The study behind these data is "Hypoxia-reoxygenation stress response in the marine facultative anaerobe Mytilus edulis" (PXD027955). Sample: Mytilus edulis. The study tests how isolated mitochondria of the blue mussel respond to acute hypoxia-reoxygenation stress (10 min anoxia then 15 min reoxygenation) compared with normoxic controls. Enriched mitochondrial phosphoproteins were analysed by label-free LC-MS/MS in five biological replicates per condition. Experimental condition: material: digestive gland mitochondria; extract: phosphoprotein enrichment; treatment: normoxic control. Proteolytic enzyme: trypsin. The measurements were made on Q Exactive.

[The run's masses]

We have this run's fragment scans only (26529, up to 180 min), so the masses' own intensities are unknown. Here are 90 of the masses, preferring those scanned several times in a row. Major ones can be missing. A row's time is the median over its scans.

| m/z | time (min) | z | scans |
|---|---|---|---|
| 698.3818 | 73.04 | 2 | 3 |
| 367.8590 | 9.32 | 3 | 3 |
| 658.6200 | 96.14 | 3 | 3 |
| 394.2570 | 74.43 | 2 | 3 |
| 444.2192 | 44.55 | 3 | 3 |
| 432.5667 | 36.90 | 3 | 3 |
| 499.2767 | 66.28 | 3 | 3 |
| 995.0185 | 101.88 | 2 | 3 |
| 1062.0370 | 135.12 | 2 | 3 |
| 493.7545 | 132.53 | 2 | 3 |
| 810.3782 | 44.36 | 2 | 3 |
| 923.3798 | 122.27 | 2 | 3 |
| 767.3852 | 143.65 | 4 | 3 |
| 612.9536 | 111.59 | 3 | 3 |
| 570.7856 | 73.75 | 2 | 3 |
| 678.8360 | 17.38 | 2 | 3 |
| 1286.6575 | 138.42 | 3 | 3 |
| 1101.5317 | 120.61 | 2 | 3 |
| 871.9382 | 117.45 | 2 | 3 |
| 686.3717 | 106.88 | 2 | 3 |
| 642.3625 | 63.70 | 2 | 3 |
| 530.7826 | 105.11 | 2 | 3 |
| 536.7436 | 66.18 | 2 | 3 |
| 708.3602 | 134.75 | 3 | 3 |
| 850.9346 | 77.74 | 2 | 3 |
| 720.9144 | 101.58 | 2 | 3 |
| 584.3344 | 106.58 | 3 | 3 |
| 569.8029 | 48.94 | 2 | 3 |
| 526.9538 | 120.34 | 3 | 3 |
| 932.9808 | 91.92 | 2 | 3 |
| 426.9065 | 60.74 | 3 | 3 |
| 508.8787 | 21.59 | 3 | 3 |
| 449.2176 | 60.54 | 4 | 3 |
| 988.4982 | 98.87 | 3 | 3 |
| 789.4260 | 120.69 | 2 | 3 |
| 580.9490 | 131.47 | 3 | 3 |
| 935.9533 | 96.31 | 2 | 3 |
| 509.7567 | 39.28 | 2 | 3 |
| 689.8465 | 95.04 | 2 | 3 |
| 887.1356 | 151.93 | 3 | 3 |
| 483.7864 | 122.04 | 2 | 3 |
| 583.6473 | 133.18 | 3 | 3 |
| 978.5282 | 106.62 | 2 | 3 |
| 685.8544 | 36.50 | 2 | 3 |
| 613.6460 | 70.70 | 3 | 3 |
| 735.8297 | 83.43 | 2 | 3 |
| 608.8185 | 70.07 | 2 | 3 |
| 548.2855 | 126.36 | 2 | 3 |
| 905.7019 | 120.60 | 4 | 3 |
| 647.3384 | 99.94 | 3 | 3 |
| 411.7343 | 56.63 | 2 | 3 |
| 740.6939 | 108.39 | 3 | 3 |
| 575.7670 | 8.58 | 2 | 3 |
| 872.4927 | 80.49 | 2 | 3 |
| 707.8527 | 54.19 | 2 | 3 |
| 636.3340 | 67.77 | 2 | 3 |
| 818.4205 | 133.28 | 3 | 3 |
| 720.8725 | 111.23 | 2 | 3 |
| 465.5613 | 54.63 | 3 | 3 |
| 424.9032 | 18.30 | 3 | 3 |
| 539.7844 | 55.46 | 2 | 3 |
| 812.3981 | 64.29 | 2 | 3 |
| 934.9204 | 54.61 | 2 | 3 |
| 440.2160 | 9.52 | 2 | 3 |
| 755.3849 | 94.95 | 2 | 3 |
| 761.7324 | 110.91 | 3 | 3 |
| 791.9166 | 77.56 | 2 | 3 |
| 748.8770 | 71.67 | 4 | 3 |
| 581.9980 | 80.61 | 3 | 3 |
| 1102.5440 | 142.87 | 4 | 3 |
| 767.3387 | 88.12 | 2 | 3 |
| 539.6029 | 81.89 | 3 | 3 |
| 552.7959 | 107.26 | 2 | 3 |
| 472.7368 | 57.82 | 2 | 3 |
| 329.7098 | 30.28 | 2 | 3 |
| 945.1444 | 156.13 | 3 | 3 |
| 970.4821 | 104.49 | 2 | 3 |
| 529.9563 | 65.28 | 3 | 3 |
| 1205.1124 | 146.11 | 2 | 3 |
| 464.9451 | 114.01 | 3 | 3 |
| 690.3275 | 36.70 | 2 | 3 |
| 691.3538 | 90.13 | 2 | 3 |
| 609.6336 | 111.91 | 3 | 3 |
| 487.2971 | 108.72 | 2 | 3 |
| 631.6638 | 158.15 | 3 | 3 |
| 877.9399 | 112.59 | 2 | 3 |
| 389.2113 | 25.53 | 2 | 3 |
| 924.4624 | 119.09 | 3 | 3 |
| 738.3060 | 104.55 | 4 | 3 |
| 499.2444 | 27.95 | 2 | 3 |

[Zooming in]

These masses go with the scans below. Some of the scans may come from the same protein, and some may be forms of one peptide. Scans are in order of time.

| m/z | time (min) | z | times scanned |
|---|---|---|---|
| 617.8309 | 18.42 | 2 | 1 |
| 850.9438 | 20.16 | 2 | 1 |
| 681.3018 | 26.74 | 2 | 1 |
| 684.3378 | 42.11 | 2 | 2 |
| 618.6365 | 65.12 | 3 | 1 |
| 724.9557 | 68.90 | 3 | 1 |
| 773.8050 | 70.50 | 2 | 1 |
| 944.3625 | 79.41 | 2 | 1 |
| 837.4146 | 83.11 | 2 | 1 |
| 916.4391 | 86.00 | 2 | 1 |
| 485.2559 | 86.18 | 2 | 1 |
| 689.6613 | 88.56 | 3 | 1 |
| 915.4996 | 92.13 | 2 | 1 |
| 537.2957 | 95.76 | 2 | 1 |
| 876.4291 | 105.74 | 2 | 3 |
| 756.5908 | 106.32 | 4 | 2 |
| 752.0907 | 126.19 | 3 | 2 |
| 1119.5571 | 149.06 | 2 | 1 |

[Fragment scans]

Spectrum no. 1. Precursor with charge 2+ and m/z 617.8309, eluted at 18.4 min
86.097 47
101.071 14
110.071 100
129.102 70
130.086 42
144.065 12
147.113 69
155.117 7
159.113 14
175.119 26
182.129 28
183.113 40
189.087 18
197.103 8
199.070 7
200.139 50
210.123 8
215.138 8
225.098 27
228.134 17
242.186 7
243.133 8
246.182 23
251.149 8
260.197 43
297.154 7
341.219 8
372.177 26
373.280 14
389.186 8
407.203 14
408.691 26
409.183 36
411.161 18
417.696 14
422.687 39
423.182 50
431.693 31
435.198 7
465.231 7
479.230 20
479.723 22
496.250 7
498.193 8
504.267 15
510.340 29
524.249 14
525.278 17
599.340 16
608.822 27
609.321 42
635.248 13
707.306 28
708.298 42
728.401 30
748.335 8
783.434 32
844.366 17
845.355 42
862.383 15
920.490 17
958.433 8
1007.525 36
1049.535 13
Matches:
#1 QVSHSADHLLK 99%
Assigned peaks: 110.07 = immonium H, 129.10 = y1-H2O+, 147.11 = y1+, 423.18 = b8-NH3++, 200.14 = a2+, 86.10 = immonium L/I, 260.20 = y2+, 130.09 = y1-NH3+, 845.36 = b8-NH3+, 708.30 = b7-NH3+, 609.32 = precursor-NH3++, 422.69 = b8-H2O++, 1007.53 = y9+, 783.43 = y7+, 431.69 = b8++, 510.34 = y4+, 707.31 = b7-H2O+, 608.82 = precursor-H2O++, 225.10 = int(SH), 479.72 = b9-NH3++, 479.23 = b9-H2O++, 411.16 = int(HSAD), 920.49 = y8+, 844.37 = b8-H2O+, 228.13 = b2+, 862.38 = b8+, 504.27 = y9++, 373.28 = y3+, 101.07 = a1+, 197.10 = int(SH-CO), 251.15 = int(HL), 210.12 = b2-H2O+, 958.43 = b9-NH3+, 435.20 = b4-NH3+, 297.15 = b3-H2O+, 242.19 = y2-H2O+

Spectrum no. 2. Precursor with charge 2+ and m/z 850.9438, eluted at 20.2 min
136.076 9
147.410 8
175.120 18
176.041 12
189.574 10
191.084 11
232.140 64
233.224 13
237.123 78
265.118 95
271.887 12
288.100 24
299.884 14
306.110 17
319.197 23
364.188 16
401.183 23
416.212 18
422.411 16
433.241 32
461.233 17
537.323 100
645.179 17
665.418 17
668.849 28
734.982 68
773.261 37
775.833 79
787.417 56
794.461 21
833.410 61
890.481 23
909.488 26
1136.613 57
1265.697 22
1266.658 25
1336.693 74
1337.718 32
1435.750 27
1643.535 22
Matches:
#1 SYLPWLM[Oxidation]EKFKSR 90%
#2 TYVAENLDEKPHKR as its M+1 isotope 5%
The evidence is split between these peptides.
Assigned peaks (first sequence): 537.32 = y4+, 1337.72 = y10+, 794.46 = y6+, 175.12 = y1+, 461.23 = b4+, 665.42 = y5+, 364.19 = b3+, 136.08 = immonium Y

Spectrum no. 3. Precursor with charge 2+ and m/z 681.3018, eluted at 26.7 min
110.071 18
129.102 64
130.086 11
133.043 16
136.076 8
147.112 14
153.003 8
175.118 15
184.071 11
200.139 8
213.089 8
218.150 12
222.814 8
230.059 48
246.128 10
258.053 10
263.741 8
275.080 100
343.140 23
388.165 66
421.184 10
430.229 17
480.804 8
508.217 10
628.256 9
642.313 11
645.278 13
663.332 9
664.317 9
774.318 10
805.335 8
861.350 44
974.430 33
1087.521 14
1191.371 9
Matches:
#1 C[Carbamidomethyl]NLLSEHSNC[Carbamidomethyl]K 99%
Assigned peaks: 275.08 = b2+, 388.17 = b3+, 129.10 = y1-H2O+, 861.35 = y7+, 974.43 = y8+, 110.07 = immonium H, 133.04 = a1+, 147.11 = y1+, 1087.52 = y9+, 645.28 = y5+, 130.09 = y1-NH3+, 421.18 = y3+, 508.22 = y4+, 258.05 = b2-NH3+, 774.32 = y6+, 628.26 = y5-NH3+

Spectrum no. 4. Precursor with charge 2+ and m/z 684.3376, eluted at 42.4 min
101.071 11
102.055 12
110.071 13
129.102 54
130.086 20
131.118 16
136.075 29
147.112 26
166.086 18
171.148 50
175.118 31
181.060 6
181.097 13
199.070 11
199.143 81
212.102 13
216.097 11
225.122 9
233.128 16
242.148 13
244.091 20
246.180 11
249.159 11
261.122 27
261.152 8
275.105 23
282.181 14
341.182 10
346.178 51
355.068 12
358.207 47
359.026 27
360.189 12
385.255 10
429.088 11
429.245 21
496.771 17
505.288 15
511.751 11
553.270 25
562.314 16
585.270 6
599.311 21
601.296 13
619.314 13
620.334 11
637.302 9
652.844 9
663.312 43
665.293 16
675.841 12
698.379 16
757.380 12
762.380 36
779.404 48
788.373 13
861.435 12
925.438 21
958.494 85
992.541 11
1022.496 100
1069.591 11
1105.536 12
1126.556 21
Matches:
#1 VVM[Oxidation]PYVSM[Oxidation]APNK 99%
Assigned peaks: 1022.50 = y9+, 958.49 = y9-CH4SO+, 199.14 = b2+, 129.10 = y1-H2O+, 346.18 = b3+, 171.15 = a2+, 358.21 = y3+, 663.31 = y6+, 762.38 = y7+, 136.08 = immonium Y, 147.11 = y1+, 553.27 = y10-CH4SO++, 599.31 = y6-CH4SO+, 429.25 = y4+, 925.44 = y8+, 130.09 = y1-NH3+, 698.38 = y7-CH4SO+, 665.29 = int(PYVSM[Oxidation]A), 282.18 = b3-CH4SO+, 360.19 = int(PYV), 1105.54 = y10-CH4SO+, 511.75 = y9++, 341.18 = y3-NH3+, 261.15 = y2+, 585.27 = y10++

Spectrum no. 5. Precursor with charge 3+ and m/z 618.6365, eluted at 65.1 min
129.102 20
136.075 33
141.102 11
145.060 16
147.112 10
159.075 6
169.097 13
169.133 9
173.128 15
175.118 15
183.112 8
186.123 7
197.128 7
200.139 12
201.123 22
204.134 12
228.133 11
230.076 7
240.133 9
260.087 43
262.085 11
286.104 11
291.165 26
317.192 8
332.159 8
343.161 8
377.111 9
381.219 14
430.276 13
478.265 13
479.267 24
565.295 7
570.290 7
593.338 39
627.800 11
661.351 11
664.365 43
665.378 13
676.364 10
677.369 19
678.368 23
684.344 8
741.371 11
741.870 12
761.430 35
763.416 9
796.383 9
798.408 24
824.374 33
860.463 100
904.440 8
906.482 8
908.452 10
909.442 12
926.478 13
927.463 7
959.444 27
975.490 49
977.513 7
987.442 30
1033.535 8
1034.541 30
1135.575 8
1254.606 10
Matches:
#1 SGDLNLDNVQHEQISGK 99%
Assigned peaks: 260.09 = b3+, 291.17 = y3+, 798.41 = y7+, 129.10 = y1-H2O+, 145.06 = b2+, 926.48 = y8+, 741.87 = y13++ isotope, 909.44 = y8-NH3+, 204.13 = y2+, 661.35 = y6+, 627.80 = y11++, 741.37 = y13++, 147.11 = y1+, 908.45 = y8-H2O+, 1254.61 = y11+, 684.34 = y12++, 343.16 = int(DLN), 570.29 = y10++, 186.12 = y2-H2O+
Probable second peptide in the scan: TC[Carbamidomethyl]DPVTMVASR, charge 2, m/z 618.79; its peaks: 175.12 = y1+, 262.09 = b2+, 377.11 = b3+, 763.42 = y7+, 860.46 = y8+, 975.49 = y9+

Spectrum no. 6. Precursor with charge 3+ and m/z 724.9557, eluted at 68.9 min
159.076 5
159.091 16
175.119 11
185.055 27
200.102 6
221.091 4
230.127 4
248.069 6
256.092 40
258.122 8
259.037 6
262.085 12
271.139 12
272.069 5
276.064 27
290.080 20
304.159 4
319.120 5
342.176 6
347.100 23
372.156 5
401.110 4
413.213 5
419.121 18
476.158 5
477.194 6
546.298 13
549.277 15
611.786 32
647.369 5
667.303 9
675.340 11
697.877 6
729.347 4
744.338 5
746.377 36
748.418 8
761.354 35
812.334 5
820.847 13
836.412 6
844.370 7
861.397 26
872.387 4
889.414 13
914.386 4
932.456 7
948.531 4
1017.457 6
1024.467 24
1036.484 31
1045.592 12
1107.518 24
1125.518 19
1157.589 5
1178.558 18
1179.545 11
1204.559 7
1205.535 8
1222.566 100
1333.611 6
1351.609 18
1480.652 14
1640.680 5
Matches:
#1 DC[Carbamidomethyl]AWC[Carbamidomethyl]EEPTYDAENKER 99%
Assigned peaks: 1222.57 = y10+, 746.38 = y6+, 611.79 = y10++, 276.06 = b2+, 861.40 = y7+, 1024.47 = y8+, 347.10 = b3+, 1125.52 = y9+, 419.12 = int(C[Carbamidomethyl]EE), 1351.61 = y11+, 159.09 = immonium W, 1480.65 = y12+, 546.30 = y4+, 820.85 = y13++, 175.12 = y1+, 675.34 = y5+, 667.30 = y11-H2O++, 1205.54 = y10-NH3+, 258.12 = int(AW), 844.37 = y7-NH3+, 1204.56 = y10-H2O+, 248.07 = a2+, 477.19 = int(PTYD), 812.33 = y13-NH3++, 1640.68 = y13+, 476.16 = int(WC[Carbamidomethyl]E), 304.16 = y2+, 729.35 = y6-NH3+, 230.13 = int(AW-CO), 401.11 = int(C[Carbamidomethyl]EE-H2O)
Probable second peptide in the scan: EC[Carbamidomethyl]NPSLTAITGGTK, charge 2, m/z 724.86; its peaks: 290.08 = b2+, 647.37 = y7+, 748.42 = y8+, 948.53 = y10+, 1045.59 = y11+

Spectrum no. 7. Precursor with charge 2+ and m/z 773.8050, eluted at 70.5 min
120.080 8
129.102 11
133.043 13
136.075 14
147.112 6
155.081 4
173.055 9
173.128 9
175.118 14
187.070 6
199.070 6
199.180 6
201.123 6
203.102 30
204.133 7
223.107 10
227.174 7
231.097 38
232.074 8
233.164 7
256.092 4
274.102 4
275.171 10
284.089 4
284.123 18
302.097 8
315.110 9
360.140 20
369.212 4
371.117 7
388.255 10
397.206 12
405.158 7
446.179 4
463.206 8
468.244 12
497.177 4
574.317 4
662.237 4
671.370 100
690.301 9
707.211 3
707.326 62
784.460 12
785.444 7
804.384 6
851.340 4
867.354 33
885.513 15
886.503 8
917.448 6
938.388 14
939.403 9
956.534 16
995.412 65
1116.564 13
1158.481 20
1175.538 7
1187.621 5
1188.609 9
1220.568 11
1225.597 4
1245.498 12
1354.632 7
Matches:
#1 DGESYGAC[Carbamidomethyl]PFC[Carbamidomethyl]QR 99%
Assigned peaks: 995.41 = y8+, 707.33 = y5+, 867.35 = y6+, 1158.48 = y9+, 175.12 = y1+, 938.39 = y7+, 136.08 = immonium Y, 133.04 = immonium C(cam), 1245.50 = y10+, 173.06 = b2+, 690.30 = y5-NH3+, 302.10 = b3+, 463.21 = y3+, 120.08 = immonium F, 371.12 = b4-H2O+, 405.16 = int(C[Carbamidomethyl]PF), 274.10 = a3+, 662.24 = b7-H2O+, 446.18 = y3-NH3+, 284.09 = b3-H2O+

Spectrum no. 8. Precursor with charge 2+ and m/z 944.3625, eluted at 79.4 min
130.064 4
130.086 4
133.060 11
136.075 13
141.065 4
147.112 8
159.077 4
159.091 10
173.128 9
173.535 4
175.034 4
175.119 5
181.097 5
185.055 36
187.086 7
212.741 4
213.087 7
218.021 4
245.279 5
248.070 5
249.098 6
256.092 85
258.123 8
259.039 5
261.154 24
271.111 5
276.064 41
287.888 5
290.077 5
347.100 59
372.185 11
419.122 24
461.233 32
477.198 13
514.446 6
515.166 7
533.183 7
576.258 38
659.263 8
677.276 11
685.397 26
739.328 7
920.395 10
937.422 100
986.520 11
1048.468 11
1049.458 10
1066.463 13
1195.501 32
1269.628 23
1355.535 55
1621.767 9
Against scan 6, the neutral mass is about 285.13 Da lighter. Shared peaks include that scan's b2+ and b3+. Shifted by that mass: that scan's y6+ to 461.23 (y4+ here), y7+ to 576.26 (y5+ here), y8+ to 739.33 (y6+ here), y10+ to 937.42 (y8+ here), y11+ to 1066.46 (y9+ here).
Matches:
#1 DC[Carbamidomethyl]AWC[Carbamidomethyl]EEPTYDAENK 99%
Assigned peaks: 937.42 = y8+, 347.10 = b3+, 1355.54 = y11+, 276.06 = b2+, 576.26 = y5+, 461.23 = y4+, 1195.50 = y10+, 261.15 = y2+, 419.12 = int(C[Carbamidomethyl]EE), 477.20 = int(PTYD), 136.08 = immonium Y, 1066.46 = y9+, 372.19 = y3-H2O+, 677.28 = int(PTYDAE), 159.09 = immonium W, 920.40 = y8-NH3+, 258.12 = int(AW), 147.11 = y1+, 739.33 = y6+, 515.17 = b4-H2O+, 533.18 = b4+, 248.07 = a2+, 290.08 = int(C[Carbamidomethyl]E), 130.09 = y1-NH3+

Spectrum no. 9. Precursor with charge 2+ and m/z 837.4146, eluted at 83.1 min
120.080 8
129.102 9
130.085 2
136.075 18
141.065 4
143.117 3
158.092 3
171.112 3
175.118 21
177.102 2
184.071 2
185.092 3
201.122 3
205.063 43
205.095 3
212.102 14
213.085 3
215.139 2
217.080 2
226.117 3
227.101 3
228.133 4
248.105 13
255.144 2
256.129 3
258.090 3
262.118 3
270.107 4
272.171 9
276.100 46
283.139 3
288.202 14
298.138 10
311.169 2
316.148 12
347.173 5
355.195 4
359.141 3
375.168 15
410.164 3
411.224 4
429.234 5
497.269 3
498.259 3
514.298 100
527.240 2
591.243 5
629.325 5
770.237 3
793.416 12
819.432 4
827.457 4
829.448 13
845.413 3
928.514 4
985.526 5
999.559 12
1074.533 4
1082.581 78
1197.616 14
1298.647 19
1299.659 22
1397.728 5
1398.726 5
Matches:
#1 M[Oxidation]GAVTDPSAVVDPELR as its M+1 isotope 99%
Assigned peaks: 514.30 = y4+, 1082.58 = y10+, 276.10 = b3+, 205.06 = b2+, 1299.66 = y12+ isotope, 175.12 = y1+, 1298.65 = y12+, 375.17 = b4+, 288.20 = y2+, 212.10 = b3-CH4SO+, 1197.62 = y11+, 248.11 = a3+, 316.15 = int(VTD), 298.14 = int(VTD-H2O), 1398.73 = y13+ isotope, 1397.73 = y13+, 629.33 = y5+, 591.24 = b6+, 347.17 = a4+, 985.53 = y9+, 355.20 = int(PSAV), 228.13 = int(GAV), 141.07 = b2-CH4SO+, 411.22 = int(VVDP), 827.46 = y7+, 227.10 = int(PE), 158.09 = y1-NH3+, 256.13 = int(PSA), 171.11 = int(AV), 185.09 = int(PS), 213.09 = int(DP), 497.27 = y4-NH3+, 258.09 = b3-H2O+, 201.12 = int(VT), 143.12 = int(AV-CO), 527.24 = b6-CH4SO+, 311.17 = b4-CH4SO+, 217.08 = int(TD)

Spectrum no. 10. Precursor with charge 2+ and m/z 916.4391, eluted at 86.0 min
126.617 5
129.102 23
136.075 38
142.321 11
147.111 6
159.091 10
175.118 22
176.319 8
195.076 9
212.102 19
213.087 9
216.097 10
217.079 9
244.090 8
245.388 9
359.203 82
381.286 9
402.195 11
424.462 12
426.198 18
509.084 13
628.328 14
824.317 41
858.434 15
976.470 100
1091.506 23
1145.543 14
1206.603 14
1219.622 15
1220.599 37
Matches:
#1 NPDVWKDPEIYDPSR as its M+1 isotope 90%
Assigned peaks: 976.47 = y8+, 359.20 = y3+, 136.08 = immonium Y, 1091.51 = y9+, 175.12 = y1+, 212.10 = b2+, 426.20 = b4+, 159.09 = immonium W, 213.09 = int(PD), 195.08 = b2-NH3+

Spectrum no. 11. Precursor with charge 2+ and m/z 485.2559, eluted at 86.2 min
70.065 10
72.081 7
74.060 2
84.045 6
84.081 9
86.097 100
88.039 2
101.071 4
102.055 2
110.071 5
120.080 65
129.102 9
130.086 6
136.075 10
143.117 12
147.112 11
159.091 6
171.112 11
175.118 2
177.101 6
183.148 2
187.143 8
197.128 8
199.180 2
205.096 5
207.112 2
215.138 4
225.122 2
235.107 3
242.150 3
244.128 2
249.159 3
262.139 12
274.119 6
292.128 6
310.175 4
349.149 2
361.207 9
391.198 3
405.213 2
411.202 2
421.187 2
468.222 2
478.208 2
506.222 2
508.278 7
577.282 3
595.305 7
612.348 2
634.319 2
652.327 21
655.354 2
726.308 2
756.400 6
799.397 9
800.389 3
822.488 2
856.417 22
Matches:
#1 LGFGSFVDK 99%
Assigned peaks: 86.10 = immonium L/I, 120.08 = immonium F, 856.42 = y8+, 652.33 = y6+, 143.12 = a2+, 262.14 = y2+, 171.11 = b2+, 147.11 = y1+, 129.10 = y1-H2O+, 84.08 = immonium K-NH3, 361.21 = y3+, 799.40 = y7+, 595.31 = y5+, 72.08 = immonium V, 508.28 = y4+, 274.12 = int(FGS-H2O), 177.10 = int(GF-CO), 292.13 = int(FGS), 130.09 = y1-NH3+, 205.10 = int(GF), 391.20 = y7-H2O++, 235.11 = int(SF), 207.11 = int(SF-CO), 634.32 = y6-H2O+, 244.13 = y2-H2O+, 349.15 = int(GFGS), 88.04 = immonium D

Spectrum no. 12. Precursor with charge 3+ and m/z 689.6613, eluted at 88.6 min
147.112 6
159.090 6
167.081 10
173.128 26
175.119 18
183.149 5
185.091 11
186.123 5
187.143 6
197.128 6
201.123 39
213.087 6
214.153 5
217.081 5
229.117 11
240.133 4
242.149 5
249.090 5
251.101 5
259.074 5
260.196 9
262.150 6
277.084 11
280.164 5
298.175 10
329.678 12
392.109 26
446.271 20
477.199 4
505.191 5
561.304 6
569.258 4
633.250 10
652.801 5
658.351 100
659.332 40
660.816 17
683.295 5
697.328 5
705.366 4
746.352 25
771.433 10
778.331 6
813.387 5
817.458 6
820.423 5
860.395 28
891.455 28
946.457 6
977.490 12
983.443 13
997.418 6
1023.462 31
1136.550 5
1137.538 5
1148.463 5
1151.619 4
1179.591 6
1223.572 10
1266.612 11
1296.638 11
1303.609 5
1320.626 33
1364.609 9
Matches:
#1 M[Oxidation]EDIQIPSLYDSPYHSR 90%
Assigned peaks: 659.33 = y5+, 392.11 = b3+, 746.35 = b6+, 175.12 = y1+, 277.08 = b2+, 633.25 = b5+, 298.18 = int(IPS), 262.15 = y2+, 213.09 = b2-CH4SO+, 1303.61 = b11-H2O+, 259.07 = b2-H2O+, 652.80 = y11-NH3++, 505.19 = b4+, 280.16 = int(IPS-H2O), 249.09 = a2+, 1137.54 = y9+, 477.20 = a4+, 569.26 = b5-CH4SO+
Probable second peptide in the scan: GKPLSYYTGSELLPDTVAR, charge 3, m/z 689.70; its peaks: 186.12 = b2+, 446.27 = y4+, 658.35 = y6+, 771.43 = y7+, 1296.64 = b12+

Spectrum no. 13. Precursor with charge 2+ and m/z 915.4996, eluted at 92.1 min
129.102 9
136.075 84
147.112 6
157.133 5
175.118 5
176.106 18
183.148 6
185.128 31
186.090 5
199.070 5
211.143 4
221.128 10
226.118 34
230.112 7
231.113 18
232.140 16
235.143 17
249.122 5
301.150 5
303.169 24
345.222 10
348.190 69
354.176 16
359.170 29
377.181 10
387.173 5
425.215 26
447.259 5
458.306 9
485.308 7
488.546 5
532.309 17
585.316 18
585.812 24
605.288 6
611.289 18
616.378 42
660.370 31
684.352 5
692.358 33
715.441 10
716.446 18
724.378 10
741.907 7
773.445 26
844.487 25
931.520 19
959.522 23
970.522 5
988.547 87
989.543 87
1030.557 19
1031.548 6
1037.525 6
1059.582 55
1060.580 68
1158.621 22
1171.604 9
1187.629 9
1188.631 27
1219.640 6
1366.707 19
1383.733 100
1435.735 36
Matches:
#1 IAYVPQQAWIQNATVK 99%
Assigned peaks: 1383.73 = y12+, 136.08 = immonium Y, 348.19 = b3+, 185.13 = b2+, 660.37 = y6+, 773.45 = y7+, 425.22 = int(PQQA), 959.52 = y8+, 1158.62 = y10+, 1030.56 = y9+, 1366.71 = y12-NH3+, 611.29 = int(PQQAW), 532.31 = y5+, 354.18 = int(PQQ), 724.38 = int(PQQAWI), 129.10 = y1-H2O+, 741.91 = y13++, 147.11 = y1+, 157.13 = a2+, 447.26 = b4+

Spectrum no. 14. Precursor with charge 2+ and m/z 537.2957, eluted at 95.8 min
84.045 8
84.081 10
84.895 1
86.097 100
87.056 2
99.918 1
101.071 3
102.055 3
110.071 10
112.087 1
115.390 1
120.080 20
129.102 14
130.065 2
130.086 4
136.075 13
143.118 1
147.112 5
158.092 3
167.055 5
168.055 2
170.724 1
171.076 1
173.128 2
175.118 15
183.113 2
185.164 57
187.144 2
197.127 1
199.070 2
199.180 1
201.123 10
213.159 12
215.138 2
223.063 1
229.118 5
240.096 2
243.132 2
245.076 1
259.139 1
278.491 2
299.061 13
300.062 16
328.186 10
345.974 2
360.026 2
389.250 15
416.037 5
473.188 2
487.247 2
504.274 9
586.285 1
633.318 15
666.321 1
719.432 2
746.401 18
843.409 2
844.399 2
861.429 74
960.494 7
Matches:
#1 LVDIEDLTR 99%
Assigned peaks: 86.10 = immonium L/I, 861.43 = y7+, 185.16 = a2+, 746.40 = y6+, 389.25 = y3+, 633.32 = y5+, 175.12 = y1+, 213.16 = b2+, 328.19 = b3+, 201.12 = int(DI-CO), 504.27 = y4+, 84.05 = immonium E-H2O, 960.49 = y8+, 229.12 = int(DI), 102.06 = immonium E, 158.09 = y1-NH3+, 215.14 = int(LT), 243.13 = int(IE), 473.19 = int(DIED), 844.40 = y7-NH3+, 187.14 = int(LT-CO), 487.25 = y4-NH3+, 245.08 = int(ED), 112.09 = immonium R-NH3, 197.13 = int(LT-H2O), 259.14 = y2-NH3+

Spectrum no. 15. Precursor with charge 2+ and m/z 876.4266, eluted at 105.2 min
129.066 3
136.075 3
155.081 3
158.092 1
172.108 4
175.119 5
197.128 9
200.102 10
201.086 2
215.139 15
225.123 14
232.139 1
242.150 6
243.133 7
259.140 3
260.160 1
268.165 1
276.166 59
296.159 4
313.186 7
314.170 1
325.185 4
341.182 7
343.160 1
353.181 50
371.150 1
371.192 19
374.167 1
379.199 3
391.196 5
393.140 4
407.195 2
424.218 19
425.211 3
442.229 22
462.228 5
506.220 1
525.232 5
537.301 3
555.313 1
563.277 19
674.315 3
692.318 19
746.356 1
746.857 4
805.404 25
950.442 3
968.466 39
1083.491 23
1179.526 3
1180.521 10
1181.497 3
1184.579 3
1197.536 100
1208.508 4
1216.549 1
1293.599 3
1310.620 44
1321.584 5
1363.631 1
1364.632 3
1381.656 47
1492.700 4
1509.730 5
Matches:
#1 ELQAINDYLETADTR 99%
Assigned peaks: 1197.54 = y10+, 276.17 = y2+, 353.18 = b3-H2O+, 1381.66 = y12+, 1310.62 = y11+, 968.47 = y8+, 805.40 = y7+, 1083.49 = y9+, 442.23 = b4+, 371.19 = b3+, 692.32 = y6+, 563.28 = y5+, 424.22 = b4-H2O+, 215.14 = a2+, 225.12 = b2-H2O+, 200.10 = int(QA), 243.13 = b2+, 313.19 = int(LQA), 242.15 = int(LQ), 175.12 = y1+, 462.23 = y4+, 391.20 = y3+, 393.14 = int(NDY), 1492.70 = y13-NH3+, 172.11 = int(QA-CO), 1293.60 = y11-NH3+, 1364.63 = y12-NH3+, 136.08 = immonium Y, 259.14 = y2-NH3+, 1179.53 = y10-H2O+, 537.30 = b5-H2O+, 674.32 = y6-H2O+, 158.09 = y1-NH3+, 374.17 = y3-NH3+, 746.36 = y13-H2O++, 343.16 = int(IND), 506.22 = int(INDY), 555.31 = b5+

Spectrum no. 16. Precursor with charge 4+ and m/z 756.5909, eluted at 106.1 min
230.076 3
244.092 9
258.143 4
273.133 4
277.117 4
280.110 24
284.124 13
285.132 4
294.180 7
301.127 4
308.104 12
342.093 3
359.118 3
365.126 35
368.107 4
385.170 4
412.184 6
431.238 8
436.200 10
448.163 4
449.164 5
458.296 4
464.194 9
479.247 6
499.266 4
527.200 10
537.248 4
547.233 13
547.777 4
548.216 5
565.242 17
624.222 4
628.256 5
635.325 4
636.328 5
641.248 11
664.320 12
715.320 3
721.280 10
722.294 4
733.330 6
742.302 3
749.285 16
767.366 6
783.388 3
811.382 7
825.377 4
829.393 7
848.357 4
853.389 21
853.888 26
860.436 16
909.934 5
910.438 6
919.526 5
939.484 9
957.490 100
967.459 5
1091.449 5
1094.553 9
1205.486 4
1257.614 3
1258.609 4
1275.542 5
Matches:
#1 C[Carbamidomethyl]FGVTPADQDNIGDFEYHPPQGFHFK 99%
Assigned peaks: 957.49 = y8+, 365.13 = b3+, 853.89 = y14++ isotope, 280.11 = a2+, 853.39 = y14++, 565.24 = b5+, 860.44 = y7+, 547.23 = b5-H2O+, 284.12 = int(PAD), 664.32 = int(PPQGFH), 308.10 = b2+, 641.25 = int(PADQDN), 436.20 = a4+, 1094.55 = y9+, 464.19 = b4+, 244.09 = int(DQ), 431.24 = y3+, 294.18 = y2+, 910.44 = y15++ isotope, 479.25 = y8++, 767.37 = y12++, 733.33 = b7+, 412.18 = int(PADQ), 449.16 = int(GDFE), 909.93 = y15++, 1091.45 = b10+, 537.25 = a5+, 1258.61 = y10+ isotope, 277.12 = int(FE), 285.13 = int(FH), 547.78 = y9++, 1205.49 = b11+, 301.13 = int(YH), 635.33 = y5+, 848.36 = b8+, 258.14 = int(GVT), 385.17 = int(TPAD), 273.13 = int(YH-CO), 715.32 = b7-H2O+, 359.12 = int(DQD), 230.08 = int(DN), 1257.61 = y10+

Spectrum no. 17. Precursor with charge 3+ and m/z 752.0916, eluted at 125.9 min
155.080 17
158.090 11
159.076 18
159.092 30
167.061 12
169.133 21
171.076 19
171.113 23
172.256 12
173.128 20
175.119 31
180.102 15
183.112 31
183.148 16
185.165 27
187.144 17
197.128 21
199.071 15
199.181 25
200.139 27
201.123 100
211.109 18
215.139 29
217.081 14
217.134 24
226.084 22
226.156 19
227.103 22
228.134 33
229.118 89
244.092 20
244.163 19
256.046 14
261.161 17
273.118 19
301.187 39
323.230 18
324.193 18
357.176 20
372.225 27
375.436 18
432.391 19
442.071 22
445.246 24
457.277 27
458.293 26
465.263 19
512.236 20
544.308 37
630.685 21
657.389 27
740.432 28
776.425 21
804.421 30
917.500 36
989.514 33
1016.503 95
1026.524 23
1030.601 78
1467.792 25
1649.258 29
Matches:
#1 EVILSGGAVNSPVLLM[Oxidation]LSGVGPK as its M+1 isotope 90%
Assigned peaks: 201.12 = a2+, 229.12 = b2+, 1030.60 = y10+, 301.19 = y3+, 544.31 = y6+, 917.50 = y9+, 228.13 = int(GAV), 804.42 = y8+, 740.43 = y8-CH4SO+, 657.39 = y7+, 457.28 = y5+, 273.12 = int(SGGA), 226.16 = y2-H2O+, 244.16 = y2+, 211.11 = b2-H2O+, 324.19 = b3-H2O+

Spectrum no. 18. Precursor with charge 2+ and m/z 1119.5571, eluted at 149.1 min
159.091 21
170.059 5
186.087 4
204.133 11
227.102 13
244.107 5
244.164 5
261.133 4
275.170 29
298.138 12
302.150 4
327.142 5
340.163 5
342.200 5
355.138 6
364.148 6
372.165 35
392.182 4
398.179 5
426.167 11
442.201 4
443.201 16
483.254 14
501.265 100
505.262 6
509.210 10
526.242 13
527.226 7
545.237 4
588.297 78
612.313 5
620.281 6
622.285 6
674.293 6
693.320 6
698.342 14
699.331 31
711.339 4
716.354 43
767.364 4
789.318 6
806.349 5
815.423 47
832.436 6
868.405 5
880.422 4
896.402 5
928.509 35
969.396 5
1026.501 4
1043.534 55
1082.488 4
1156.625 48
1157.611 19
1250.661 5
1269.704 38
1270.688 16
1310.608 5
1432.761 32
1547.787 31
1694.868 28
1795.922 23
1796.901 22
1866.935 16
Matches:
#1 WGQATFDYLLDLVQSPEAGK 99%
Assigned peaks: 501.27 = y5+, 588.30 = y6+, 1043.53 = y10+, 1156.63 = y11+, 815.42 = y8+, 716.35 = y7+, 1269.70 = y12+, 372.17 = b3+, 928.51 = y9+, 1432.76 = y13+, 1547.79 = y14+, 699.33 = y7-NH3+, 275.17 = y3+, 1694.87 = y15+, 1795.92 = y16+, 159.09 = immonium W, 1866.94 = y17+, 443.20 = b4+, 483.25 = y5-H2O+, 698.34 = y7-H2O+, 227.10 = int(PE), 526.24 = b5-H2O+, 298.14 = int(PEA), 204.13 = y2+, 426.17 = int(FDY), 527.23 = b5-NH3+, 355.14 = b3-NH3+, 674.29 = b6-NH3+, 364.15 = int(TFD), 789.32 = b7-NH3+, 505.26 = int(DYLL), 1310.61 = b11+, 342.20 = int(LLD), 244.11 = b2+, 969.40 = b8+, 806.35 = b7+, 1026.50 = y19++, 392.18 = int(DYL), 1082.49 = b9+, 186.09 = int(GQ)

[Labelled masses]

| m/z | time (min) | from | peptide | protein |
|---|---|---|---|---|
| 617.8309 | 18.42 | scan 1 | QVSHSADHLLK | CLIC2 (A0A8S3T1F6) |
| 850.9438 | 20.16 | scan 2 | SYLPWLM[Oxidation]EKFKSR | DAO (A0A8S3T6B5) |
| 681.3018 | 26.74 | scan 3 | C[Carbamidomethyl]NLLSEHSNC[Carbamidomethyl]K | Integrin beta (A0A8S3SKP9) |
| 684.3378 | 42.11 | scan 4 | VVM[Oxidation]PYVSM[Oxidation]APNK | Integrin beta (A0A8S3SKP9) |
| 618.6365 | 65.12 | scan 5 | SGDLNLDNVQHEQISGK | ABC-type glutathione-S-conjugate transporter (A0A8S3PYI9) |
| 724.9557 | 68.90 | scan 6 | DC[Carbamidomethyl]AWC[Carbamidomethyl]EEPTYDAENKER | Integrin beta (A0A8S3SKP9) |
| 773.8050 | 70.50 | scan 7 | DGESYGAC[Carbamidomethyl]PFC[Carbamidomethyl]QR | CLIC2 (A0A8S3T1F6) |
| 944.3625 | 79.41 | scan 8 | DC[Carbamidomethyl]AWC[Carbamidomethyl]EEPTYDAENK | Integrin beta (A0A8S3SKP9) |
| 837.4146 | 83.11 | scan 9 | M[Oxidation]GAVTDPSAVVDPELR as its M+1 isotope | a variant or close relative of Glucose dehydrogenase [FAD, quinone] (A0A8S3SND2) |
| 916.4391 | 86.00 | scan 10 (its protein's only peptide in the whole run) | NPDVWKDPEIYDPSR as its M+1 isotope | CYP4B1 (A0A8S3QRQ8) (rests on one peptide) |
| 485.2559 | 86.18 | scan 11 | LGFGSFVDK | Integrin beta (A0A8S3SKP9) |
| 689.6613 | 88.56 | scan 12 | M[Oxidation]EDIQIPSLYDSPYHSR | Glucose dehydrogenase [FAD, quinone] (A0A8S3SND2) |
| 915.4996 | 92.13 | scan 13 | IAYVPQQAWIQNATVK | ABC-type glutathione-S-conjugate transporter (A0A8S3PYI9) |
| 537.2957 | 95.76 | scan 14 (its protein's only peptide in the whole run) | LVDIEDLTR | IQCJ-SCHIP1 readthrough transcript protein,Schwannomin-interacting protein 1 (A0A8S3UYD0) (rests on one peptide) |
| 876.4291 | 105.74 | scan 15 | ELQAINDYLETADTR | CLIC2 (A0A8S3T1F6) |
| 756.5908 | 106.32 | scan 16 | C[Carbamidomethyl]FGVTPADQDNIGDFEYHPPQGFHFK | ATP1B (A0A8S3R2X9) |
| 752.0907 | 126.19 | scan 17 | EVILSGGAVNSPVLLM[Oxidation]LSGVGPK as its M+1 isotope | Glucose dehydrogenase [FAD, quinone] (A0A8S3SND2) |
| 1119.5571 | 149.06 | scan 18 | WGQATFDYLLDLVQSPEAGK | DAO (A0A8S3T6B5) |

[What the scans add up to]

- Scans 1, 7 and 15: 3 peptides of CLIC2 (MEDL_40750, A0A8S3T1F6). These scans cover residues 22-34 and 122-147 of its 249 residues.
- Scans 2 and 18: 2 peptides of DAO (MEDL_40358, A0A8S3T6B5). These scans cover residues 67-86 and 144-156 of its 338 residues.
- Scans 3, 4, 6, 8 and 11: 5 peptides of Integrin beta (MEDL_31186, A0A8S3SKP9). These scans cover residues 77-104 and 203-223 of its 232 residues.
- Scans 5 and 13: 2 peptides of ABC-type glutathione-S-conjugate transporter (MEDL_3617, A0A8S3PYI9). These scans cover residues 271-287 and 353-368 of its 1181 residues.
- Scans 9, 12 and 17: 3 peptides of Glucose dehydrogenase [FAD, quinone] (MEDL_35657, A0A8S3SND2) or of its close relatives.